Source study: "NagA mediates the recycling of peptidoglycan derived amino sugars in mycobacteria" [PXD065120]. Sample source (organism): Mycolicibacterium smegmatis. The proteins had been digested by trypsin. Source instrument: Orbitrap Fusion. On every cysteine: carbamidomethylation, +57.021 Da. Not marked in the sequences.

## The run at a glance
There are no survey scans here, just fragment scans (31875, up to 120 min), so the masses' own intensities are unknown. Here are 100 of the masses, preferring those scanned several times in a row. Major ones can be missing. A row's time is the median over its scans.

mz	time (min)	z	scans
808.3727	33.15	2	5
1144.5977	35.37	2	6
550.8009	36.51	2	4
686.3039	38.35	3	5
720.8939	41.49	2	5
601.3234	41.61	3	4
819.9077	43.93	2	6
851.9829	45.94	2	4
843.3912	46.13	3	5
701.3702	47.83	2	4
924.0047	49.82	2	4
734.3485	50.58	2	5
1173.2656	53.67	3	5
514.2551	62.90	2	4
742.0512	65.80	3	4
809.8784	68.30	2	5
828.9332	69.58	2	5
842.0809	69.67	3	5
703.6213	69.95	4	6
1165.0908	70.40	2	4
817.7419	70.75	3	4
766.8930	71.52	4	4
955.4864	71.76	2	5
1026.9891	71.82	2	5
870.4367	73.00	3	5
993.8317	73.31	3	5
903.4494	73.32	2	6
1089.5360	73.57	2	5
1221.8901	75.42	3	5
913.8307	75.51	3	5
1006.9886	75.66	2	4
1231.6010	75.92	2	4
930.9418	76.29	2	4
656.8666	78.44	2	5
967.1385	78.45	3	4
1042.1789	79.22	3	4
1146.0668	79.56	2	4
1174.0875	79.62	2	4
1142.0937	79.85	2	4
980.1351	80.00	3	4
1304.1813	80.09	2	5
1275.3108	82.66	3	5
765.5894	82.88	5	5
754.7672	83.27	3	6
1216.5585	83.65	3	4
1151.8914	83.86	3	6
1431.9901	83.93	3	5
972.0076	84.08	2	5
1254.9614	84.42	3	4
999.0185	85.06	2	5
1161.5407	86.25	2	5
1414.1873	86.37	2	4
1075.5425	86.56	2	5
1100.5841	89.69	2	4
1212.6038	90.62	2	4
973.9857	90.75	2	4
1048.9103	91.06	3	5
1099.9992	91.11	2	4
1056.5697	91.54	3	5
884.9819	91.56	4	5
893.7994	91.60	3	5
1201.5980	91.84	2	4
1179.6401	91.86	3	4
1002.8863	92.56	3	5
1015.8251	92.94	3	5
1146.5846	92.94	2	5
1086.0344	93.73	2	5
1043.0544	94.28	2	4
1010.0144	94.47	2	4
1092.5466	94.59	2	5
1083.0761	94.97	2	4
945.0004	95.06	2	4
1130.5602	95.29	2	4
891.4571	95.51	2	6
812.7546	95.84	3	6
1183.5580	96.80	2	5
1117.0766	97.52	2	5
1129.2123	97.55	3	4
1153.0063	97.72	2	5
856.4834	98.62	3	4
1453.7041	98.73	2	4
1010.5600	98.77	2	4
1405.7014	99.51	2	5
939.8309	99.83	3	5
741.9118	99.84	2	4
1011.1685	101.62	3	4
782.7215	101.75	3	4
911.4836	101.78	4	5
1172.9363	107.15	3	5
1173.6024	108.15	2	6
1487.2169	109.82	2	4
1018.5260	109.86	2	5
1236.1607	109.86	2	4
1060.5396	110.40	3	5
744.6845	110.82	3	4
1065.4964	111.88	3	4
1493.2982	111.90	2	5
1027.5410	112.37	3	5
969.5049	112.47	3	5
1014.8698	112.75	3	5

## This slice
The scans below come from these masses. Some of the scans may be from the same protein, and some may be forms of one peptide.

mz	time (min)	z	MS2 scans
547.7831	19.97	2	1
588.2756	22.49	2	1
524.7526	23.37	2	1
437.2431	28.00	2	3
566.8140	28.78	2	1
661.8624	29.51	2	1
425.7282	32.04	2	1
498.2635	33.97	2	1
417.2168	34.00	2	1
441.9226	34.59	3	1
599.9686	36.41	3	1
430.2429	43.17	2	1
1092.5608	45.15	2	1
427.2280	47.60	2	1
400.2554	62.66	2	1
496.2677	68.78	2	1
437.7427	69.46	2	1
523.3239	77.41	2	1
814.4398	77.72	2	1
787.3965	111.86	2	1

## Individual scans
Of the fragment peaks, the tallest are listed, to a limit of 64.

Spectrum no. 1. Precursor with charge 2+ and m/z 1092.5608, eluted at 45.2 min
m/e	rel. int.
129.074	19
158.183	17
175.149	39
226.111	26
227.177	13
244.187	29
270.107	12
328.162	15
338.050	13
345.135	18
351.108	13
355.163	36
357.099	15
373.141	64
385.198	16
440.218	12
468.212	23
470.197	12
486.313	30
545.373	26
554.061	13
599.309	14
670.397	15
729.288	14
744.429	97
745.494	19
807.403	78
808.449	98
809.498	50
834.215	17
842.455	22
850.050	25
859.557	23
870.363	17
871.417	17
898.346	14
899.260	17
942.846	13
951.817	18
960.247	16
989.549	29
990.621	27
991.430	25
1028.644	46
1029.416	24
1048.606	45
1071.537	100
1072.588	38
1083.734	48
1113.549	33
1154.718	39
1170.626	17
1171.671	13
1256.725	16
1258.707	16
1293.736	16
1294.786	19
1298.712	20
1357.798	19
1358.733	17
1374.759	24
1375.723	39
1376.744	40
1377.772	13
Candidate: ENEILATDKVPDDIREQAK (90%)
Protein: Acyl-CoA dehydrogenase (MSMEG_2205, A0QUH1)
Assigned peaks: 345.135 a3 | 373.141 b3 | 468.212 b4-H2O | 599.309 b5 | 744.429 y6 | 842.455 y7-NH3 | 1071.537 y9 | 1113.549 b10 | 1170.626 y10 | 1298.712 y11

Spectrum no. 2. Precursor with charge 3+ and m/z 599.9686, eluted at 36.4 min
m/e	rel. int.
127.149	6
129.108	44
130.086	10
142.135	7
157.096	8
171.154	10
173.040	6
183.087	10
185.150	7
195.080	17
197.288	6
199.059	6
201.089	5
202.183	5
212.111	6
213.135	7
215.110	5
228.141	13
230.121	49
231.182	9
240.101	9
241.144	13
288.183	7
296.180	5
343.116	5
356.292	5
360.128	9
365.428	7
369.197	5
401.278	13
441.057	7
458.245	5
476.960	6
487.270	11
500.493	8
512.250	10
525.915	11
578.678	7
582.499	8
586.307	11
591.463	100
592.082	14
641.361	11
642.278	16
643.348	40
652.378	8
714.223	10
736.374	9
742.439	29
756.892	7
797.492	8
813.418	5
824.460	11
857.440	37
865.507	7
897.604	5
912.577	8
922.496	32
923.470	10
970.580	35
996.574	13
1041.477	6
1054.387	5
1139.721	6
Candidate: GAVVSTAGNEDCHVILR (90%)
Protein: Phospho-2-dehydro-3-deoxyheptonate aldolase (MSMEI_2729, I7G0N8)
Assigned peaks: 228.141 b3 | 401.278 y3 | 512.250 y8-H2O²⁺ | 586.307 b7 | 643.348 b8 | 736.374 y13²⁺ | 1041.477 y8

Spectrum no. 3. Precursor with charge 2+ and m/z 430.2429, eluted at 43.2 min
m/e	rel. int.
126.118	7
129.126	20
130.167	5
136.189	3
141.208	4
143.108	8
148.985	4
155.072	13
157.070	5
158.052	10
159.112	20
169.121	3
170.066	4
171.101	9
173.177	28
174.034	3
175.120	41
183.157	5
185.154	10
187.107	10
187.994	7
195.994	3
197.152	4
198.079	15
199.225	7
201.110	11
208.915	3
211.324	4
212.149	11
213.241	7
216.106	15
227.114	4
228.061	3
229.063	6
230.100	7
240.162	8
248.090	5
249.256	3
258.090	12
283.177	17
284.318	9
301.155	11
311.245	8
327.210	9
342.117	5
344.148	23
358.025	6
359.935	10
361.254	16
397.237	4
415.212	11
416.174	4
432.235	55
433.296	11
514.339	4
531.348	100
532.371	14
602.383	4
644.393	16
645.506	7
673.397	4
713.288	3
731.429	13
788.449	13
Candidate: AGSLVAWR (99%)
Protein: Probable M18 family aminopeptidase 2 (apeB, I7FLC6)
Assigned peaks: 175.120 y1 | 415.212 y3-NH3 | 432.235 y3 | 644.393 y5 | 731.429 y6 | 788.449 y7

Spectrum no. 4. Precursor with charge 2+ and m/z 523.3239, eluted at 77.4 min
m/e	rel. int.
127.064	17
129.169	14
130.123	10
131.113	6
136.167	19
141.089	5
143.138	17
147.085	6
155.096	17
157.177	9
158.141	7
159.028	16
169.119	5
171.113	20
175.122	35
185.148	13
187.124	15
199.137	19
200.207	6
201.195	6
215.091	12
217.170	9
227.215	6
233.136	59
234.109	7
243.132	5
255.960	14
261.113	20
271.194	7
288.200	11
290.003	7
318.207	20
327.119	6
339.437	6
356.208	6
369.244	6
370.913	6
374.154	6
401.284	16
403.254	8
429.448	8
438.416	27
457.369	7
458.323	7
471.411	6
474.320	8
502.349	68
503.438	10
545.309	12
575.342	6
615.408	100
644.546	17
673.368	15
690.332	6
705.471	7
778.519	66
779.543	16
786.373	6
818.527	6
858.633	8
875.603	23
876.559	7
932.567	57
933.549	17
Candidate: IGPYLTLLR (99%)
Protein: PadR-like family transcriptional regulator (MSMEI_6427, I7FVB3)
Assigned peaks: 171.113 b2 | 175.122 y1 | 288.200 y2 | 401.284 y3 | 502.349 y4 | 615.408 y5 | 932.567 y8

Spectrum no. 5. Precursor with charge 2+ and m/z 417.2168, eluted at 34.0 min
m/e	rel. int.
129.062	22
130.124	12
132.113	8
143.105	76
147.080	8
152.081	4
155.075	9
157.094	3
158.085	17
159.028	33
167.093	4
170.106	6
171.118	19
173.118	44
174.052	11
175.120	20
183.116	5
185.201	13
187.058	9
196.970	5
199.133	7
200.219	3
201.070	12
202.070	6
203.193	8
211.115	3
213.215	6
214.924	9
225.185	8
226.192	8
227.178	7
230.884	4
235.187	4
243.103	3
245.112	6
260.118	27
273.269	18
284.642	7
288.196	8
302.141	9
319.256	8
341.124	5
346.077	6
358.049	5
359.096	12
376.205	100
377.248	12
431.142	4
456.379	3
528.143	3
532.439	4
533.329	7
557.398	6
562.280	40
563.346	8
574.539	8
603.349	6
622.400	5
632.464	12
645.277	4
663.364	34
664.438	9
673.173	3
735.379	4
Candidate: GLTWGGSR (99%)
Protein: Glutamate dehydrogenase (MSMEI_5292, I7GFB9)
Assigned peaks: 171.118 b2 | 175.120 y1 | 302.141 y3-NH3 | 376.205 y4 | 562.280 y5

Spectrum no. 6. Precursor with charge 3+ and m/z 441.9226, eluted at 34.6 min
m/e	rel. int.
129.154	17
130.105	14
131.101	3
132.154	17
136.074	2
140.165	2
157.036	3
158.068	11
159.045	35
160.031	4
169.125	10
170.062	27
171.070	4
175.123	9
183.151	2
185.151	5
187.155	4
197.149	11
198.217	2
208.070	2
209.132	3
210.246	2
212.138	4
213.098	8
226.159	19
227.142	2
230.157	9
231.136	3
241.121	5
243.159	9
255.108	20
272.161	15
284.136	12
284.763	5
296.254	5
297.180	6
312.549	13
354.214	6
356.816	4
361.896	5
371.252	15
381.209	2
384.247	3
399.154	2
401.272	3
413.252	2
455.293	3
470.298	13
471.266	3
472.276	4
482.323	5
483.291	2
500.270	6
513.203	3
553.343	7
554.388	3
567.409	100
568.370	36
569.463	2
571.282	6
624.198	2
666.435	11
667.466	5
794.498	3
Candidate: WASANKVPVVPR (90%)
Protein: Glycolate oxidase FAD-linked subunit (MSMEI_4909, I7FRG0)
Assigned peaks: 175.123 y1 | 227.142 y4-NH3²⁺ | 272.161 y2 | 354.214 y3-NH3 | 371.252 y3 | 470.298 y4 | 513.203 b5-NH3 | 666.435 y6 | 794.498 y7

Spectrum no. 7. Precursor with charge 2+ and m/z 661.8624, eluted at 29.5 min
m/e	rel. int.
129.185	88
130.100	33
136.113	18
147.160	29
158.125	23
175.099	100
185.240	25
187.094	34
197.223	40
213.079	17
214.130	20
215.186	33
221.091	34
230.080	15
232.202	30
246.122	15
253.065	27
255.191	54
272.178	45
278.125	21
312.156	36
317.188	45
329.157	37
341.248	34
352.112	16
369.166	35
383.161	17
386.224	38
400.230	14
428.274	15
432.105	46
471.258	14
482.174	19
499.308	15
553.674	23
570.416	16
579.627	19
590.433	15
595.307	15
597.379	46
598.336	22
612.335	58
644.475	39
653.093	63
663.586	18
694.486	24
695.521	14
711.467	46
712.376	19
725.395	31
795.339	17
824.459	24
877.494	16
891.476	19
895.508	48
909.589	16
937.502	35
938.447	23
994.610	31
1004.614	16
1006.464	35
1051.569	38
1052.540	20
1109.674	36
Candidate: GRDVAVLPENPR (99%)
Protein: Uncharacterized protein (MSMEI_1229, I7F7Z3)
Assigned peaks: 214.130 b2 | 272.178 y2 | 329.157 b3 | 386.224 y3 | 595.307 y5-NH3 | 598.336 b6 | 612.335 y5 | 725.395 y6 | 824.459 y7 | 877.494 y8-H2O | 895.508 y8 | 937.502 b9 | 994.610 y9 | 1051.569 b10

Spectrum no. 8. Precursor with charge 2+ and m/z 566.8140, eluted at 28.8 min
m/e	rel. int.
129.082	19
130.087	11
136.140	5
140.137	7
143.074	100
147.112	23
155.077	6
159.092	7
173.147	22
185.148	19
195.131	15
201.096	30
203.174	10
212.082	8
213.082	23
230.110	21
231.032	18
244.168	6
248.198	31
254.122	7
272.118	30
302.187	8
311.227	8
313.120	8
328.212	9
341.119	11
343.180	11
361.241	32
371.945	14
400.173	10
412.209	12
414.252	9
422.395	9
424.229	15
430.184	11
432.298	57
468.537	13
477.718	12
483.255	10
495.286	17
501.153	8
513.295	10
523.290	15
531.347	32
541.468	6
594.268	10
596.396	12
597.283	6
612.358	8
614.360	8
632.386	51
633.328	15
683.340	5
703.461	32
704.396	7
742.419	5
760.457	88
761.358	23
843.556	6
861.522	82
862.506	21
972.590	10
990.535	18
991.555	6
Candidate: AAETGATVALTK (99%)
Protein: Ornithine carbamoyltransferase (argF, A0QYS8)
Assigned peaks: 130.087 y1-NH3 | 147.112 y1 | 230.110 int TGA | 254.122 b3-H2O | 272.118 b3 | 361.241 y3 | 430.184 b5 | 432.298 y4 | 531.347 y5 | 614.360 y6-H2O | 632.386 y6 | 683.340 b8-H2O | 703.461 y7 | 742.419 y8-H2O | 760.457 y8 | 861.522 y9 | 990.535 y10 | 991.555 y10 isotope

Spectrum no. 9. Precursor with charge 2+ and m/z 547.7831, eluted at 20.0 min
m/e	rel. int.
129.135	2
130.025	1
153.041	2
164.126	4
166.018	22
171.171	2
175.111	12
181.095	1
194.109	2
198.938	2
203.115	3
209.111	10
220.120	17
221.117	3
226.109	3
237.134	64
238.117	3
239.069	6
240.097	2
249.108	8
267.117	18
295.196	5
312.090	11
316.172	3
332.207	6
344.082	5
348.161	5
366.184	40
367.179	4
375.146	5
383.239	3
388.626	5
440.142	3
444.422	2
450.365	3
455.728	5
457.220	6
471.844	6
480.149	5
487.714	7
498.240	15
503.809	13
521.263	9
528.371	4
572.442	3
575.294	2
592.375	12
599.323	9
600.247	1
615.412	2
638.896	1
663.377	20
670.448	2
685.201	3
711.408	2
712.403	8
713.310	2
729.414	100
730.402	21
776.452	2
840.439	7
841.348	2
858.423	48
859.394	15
Candidate: VHEPQETVR (90%)
Protein: CTP synthase (pyrG, A0QYQ7)
Assigned peaks: 237.134 b2 | 348.161 b3-H2O | 366.184 b3 | 498.240 y8²⁺ | 729.414 y6 | 840.439 y7-H2O | 858.423 y7

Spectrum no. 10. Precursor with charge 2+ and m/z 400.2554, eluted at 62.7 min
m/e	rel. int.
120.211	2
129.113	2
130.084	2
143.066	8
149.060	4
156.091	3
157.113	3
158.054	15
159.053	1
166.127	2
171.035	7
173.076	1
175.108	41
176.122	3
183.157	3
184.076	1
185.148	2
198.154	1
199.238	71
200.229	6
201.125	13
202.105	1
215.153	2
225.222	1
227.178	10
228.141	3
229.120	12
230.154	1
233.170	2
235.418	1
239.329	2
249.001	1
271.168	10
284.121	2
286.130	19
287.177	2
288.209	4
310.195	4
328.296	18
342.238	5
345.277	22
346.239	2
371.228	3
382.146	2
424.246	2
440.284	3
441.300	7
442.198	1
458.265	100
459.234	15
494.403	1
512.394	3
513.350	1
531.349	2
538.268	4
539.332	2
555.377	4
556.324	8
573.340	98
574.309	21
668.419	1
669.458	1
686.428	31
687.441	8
Candidate: LLDLGLR (50%); ILDIGLR (50%)
I/L variants: identical fragment masses.
Protein: Small ribosomal subunit protein bS1 (rpsA, A0QYY6)
Assigned peaks for the leading candidate: 129.113 imm R | 157.113 y1-H2O | 227.178 b2 | 287.177 y5²⁺ | 288.209 y2 | 441.300 y4-NH3 | 556.324 y5-NH3 | 573.340 y5 | 668.419 y6-H2O | 686.428 y6 | 687.441 y6 isotope

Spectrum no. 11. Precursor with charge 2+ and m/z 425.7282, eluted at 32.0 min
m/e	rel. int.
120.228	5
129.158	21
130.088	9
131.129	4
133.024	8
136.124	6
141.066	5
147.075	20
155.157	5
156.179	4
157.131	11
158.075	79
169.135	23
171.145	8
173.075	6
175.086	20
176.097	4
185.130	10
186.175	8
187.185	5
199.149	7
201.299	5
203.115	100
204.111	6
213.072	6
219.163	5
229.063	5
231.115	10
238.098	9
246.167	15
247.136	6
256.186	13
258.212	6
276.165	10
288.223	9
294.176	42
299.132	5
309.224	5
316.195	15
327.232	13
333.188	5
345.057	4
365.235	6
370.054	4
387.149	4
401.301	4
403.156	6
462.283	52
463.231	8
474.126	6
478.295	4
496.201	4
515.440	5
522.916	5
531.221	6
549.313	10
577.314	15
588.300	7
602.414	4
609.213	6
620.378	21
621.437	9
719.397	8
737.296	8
Candidate: MVASPAFK (99%)
Protein: ATP/GTP-binding site motif A (MSMEI_4606, I7G5W6)
Assigned peaks: 130.088 y1-NH3 | 203.115 a2 | 231.115 b2 | 276.165 y2-H2O | 294.176 y2 | 462.283 y4 | 549.313 y5 | 719.397 y7

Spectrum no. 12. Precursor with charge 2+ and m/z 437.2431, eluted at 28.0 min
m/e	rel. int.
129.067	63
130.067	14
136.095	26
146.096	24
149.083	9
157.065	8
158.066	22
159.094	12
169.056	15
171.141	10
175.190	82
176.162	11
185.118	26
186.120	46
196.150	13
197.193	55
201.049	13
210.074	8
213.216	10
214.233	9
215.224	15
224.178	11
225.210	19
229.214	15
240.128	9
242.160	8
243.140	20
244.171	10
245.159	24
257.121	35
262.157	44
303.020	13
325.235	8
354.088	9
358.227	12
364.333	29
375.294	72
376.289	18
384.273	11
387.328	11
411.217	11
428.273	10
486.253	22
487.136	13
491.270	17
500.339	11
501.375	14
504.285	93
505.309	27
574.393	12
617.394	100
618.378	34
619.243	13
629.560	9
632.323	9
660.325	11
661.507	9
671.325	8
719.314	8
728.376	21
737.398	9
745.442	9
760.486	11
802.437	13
Candidate: AGQLELSR (99%)
Protein: mannose-6-phosphate isomerase (manA, I7G517)
Assigned peaks: 129.067 b2 | 257.121 b3 | 262.157 y2 | 358.227 y3-NH3 | 486.253 y4-H2O | 504.285 y4 | 728.376 y6-NH3 | 745.442 y6 | 802.437 y7

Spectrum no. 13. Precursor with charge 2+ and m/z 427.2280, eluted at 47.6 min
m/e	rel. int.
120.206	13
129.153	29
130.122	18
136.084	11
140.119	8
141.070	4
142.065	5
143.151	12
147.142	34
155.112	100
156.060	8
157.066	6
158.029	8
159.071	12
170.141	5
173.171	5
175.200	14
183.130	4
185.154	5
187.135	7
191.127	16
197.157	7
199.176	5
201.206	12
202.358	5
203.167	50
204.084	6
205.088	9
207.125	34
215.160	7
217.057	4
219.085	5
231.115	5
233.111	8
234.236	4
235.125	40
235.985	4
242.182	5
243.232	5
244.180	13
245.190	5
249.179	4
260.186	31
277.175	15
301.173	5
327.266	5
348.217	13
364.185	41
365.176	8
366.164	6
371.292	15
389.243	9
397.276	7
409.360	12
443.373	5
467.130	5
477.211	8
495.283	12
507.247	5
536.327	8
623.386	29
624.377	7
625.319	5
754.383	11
Candidate: VMSFEIK (90%)
Protein: Polyketide cyclase / dehydrase and lipid transport (MSMEI_4152, I7GD54)
Assigned peaks: 231.115 b2 | 242.182 y2-H2O | 389.243 y3 | 536.327 y4 | 754.383 y6

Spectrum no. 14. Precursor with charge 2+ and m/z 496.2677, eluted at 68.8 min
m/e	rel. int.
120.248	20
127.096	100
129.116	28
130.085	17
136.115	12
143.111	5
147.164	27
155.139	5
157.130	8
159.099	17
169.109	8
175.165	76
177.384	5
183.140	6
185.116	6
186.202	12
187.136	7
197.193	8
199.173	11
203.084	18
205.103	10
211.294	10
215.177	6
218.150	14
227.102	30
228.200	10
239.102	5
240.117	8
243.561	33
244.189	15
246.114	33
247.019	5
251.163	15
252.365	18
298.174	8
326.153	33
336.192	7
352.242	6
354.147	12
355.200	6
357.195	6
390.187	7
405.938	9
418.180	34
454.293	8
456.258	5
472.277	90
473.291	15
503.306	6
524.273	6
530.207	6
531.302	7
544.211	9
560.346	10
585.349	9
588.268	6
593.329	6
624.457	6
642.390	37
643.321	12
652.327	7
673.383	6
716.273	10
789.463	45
Candidate: AMFGLPEVK (99%)
Protein: Probable enoyl-CoA hydratase EchA17 (MSMEI_5063, I7G713)
Assigned peaks: 130.085 y1-NH3 | 203.084 b2 | 472.277 y4 | 585.349 y5 | 642.390 y6 | 789.463 y7

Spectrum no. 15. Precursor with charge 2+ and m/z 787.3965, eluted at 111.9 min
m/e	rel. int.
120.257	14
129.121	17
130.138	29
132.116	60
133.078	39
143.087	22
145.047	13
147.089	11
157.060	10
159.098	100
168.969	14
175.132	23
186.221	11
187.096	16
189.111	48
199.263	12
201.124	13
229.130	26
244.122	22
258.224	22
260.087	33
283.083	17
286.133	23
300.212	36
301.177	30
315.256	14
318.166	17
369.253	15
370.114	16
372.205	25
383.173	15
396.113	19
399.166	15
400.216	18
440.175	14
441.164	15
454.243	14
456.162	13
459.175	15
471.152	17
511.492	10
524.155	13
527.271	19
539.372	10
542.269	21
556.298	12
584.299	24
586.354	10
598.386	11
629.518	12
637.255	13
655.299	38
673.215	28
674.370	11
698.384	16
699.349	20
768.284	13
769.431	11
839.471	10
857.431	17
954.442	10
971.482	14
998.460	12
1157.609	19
Candidate: SGDAGATLLANWVEGL (90%)
Protein: Imidazole glycerol phosphate synthase subunit HisH (hisH, I7FDK3)
Assigned peaks: 260.087 b3 | 318.166 y3 | 441.164 b6-H2O | 459.175 b6 | 655.299 b8-H2O | 699.349 y6-H2O | 857.431 b10 | 954.442 b11-NH3 | 971.482 b11

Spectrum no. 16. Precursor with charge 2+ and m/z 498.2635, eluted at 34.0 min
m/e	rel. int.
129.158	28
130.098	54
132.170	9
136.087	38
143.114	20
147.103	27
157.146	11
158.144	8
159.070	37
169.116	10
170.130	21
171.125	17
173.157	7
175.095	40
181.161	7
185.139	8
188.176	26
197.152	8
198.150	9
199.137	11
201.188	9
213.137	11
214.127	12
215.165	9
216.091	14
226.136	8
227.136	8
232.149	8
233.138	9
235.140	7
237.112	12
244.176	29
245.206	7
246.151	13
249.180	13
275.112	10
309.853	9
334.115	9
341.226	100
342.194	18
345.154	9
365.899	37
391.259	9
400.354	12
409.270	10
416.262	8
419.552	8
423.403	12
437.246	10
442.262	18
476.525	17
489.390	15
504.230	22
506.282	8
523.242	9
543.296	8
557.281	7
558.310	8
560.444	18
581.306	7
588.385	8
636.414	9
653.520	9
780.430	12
Candidate: NTYIYPPK (90%)
Protein: Probable methylmalonyl-CoA mutase large subunit (MSMEG_3159, A0QX36)
Assigned peaks: 216.091 b2 | 227.136 y2-NH3 | 341.226 y3 | 780.430 y6

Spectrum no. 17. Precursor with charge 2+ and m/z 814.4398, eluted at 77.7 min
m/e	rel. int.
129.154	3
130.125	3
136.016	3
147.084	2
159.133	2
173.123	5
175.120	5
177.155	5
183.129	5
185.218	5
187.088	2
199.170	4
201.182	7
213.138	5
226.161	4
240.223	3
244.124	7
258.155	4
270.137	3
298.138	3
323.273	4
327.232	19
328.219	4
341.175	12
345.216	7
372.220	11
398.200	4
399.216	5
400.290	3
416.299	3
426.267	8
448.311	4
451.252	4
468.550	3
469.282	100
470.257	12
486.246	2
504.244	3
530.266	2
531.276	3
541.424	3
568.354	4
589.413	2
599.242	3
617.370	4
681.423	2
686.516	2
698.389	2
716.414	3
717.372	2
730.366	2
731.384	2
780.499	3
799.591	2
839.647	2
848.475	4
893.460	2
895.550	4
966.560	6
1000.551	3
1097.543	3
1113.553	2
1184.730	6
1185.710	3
Candidate: SGVTVSMADVLVPPQK (99%)
Protein: DNA-directed RNA polymerase subunit beta' (rpoC, A0QS66)
Assigned peaks: 244.124 b3 | 258.155 y2-NH3 | 372.220 y3 | 469.282 y4 | 531.276 b6 | 568.354 y5 | 681.423 y6 | 780.499 y7 | 895.550 y8 | 966.560 y9

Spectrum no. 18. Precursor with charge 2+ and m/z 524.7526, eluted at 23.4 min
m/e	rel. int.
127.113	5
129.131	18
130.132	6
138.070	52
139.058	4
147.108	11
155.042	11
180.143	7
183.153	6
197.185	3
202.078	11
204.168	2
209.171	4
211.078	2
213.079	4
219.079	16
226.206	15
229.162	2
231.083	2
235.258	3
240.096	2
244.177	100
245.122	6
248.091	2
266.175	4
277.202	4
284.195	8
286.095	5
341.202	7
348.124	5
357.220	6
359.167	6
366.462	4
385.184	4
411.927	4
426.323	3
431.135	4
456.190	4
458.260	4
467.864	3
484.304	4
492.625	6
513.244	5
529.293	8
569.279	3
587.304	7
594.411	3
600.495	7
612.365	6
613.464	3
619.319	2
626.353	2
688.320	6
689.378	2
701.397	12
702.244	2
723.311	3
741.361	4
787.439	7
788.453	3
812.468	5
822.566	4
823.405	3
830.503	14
Candidate: AM(ox)ETAGLDPK (90%)
Protein: 3-oxoacyl-(Acyl-carrier-protein) synthase 1 KasA (kasA, I7FPP0)
Assigned peaks: 147.108 y1 | 219.079 b2 | 348.124 b3 | 529.293 y5 | 701.397 y7

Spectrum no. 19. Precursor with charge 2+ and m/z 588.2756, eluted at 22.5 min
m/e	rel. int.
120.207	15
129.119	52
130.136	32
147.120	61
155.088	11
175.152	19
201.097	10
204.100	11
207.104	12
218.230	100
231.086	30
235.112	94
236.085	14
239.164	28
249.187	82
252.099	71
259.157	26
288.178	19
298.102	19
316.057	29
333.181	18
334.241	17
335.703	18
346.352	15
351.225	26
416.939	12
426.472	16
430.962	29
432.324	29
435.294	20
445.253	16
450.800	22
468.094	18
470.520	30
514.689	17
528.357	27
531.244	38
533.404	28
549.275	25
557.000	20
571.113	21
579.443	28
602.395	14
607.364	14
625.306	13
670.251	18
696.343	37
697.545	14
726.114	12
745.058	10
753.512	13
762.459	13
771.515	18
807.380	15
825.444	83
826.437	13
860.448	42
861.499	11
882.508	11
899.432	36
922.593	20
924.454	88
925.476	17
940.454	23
Candidate: NHVESFESAR (90%)
Protein: Glycolate oxidase (MSMEG_0595, A0QQ18)
Assigned peaks: 252.099 b2 | 333.181 y3 | 531.244 y9²⁺ | 696.343 y6 | 807.380 y7-H2O | 924.454 y8

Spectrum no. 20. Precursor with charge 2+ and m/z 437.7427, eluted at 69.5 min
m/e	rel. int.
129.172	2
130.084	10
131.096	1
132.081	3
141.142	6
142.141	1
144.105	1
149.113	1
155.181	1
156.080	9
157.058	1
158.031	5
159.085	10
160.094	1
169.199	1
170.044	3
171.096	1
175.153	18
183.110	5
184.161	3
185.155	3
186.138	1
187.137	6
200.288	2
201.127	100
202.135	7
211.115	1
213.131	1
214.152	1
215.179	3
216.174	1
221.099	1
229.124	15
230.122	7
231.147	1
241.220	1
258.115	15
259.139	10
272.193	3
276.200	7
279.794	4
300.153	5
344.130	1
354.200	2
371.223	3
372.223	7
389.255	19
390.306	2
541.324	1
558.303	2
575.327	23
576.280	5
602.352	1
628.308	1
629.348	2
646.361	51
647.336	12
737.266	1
Candidate: DIAWLTR (98%)
Protein: Glycogen debranching enzyme GlgX (glgX, A0QX62)
Assigned peaks: 201.127 a2 | 229.124 b2 | 259.139 y2-NH3 | 300.153 b3 | 371.223 y6-H2O²⁺ | 372.223 y3-NH3 | 389.255 y3 | 558.303 y4-NH3 | 575.327 y4 | 629.348 y5-NH3 | 646.361 y5

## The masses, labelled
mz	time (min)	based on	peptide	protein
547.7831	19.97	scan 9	VHEPQETVR	pyrG
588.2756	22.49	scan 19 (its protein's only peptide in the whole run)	NHVESFESAR	Glycolate oxidase (A0QQ18) (rests on one peptide)
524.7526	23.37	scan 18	AM(ox)ETAGLDPK	kasA
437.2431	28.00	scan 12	AGQLELSR	manA
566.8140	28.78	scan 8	AAETGATVALTK	argF
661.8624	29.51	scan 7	GRDVAVLPENPR	Uncharacterized protein (I7F7Z3)
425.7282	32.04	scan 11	MVASPAFK	ATP/GTP-binding site motif A (I7G5W6)
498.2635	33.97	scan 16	NTYIYPPK	Probable methylmalonyl-CoA mutase large subunit (A0QX36)
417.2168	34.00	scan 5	GLTWGGSR	Glutamate dehydrogenase (I7GFB9)
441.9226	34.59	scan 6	WASANKVPVVPR	Glycolate oxidase FAD-linked subunit (I7FRG0)
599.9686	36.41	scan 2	GAVVSTAGNEDCHVILR	Phospho-2-dehydro-3-deoxyheptonate aldolase (I7G0N8)
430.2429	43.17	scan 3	AGSLVAWR	apeB
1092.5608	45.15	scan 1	ENEILATDKVPDDIREQAK	Acyl-CoA dehydrogenase (A0QUH1)
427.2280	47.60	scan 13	VMSFEIK	Polyketide cyclase / dehydrase and lipid transport (I7GD54)
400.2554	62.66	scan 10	LLDLGLR (I or L uncertain)	rpsA
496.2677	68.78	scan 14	AMFGLPEVK	Probable enoyl-CoA hydratase EchA17 (I7G713)
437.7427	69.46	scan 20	DIAWLTR	glgX
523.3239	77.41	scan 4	IGPYLTLLR	PadR-like family transcriptional regulator (I7FVB3)
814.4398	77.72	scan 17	SGVTVSMADVLVPPQK	rpoC
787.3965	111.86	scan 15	SGDAGATLLANWVEGL	hisH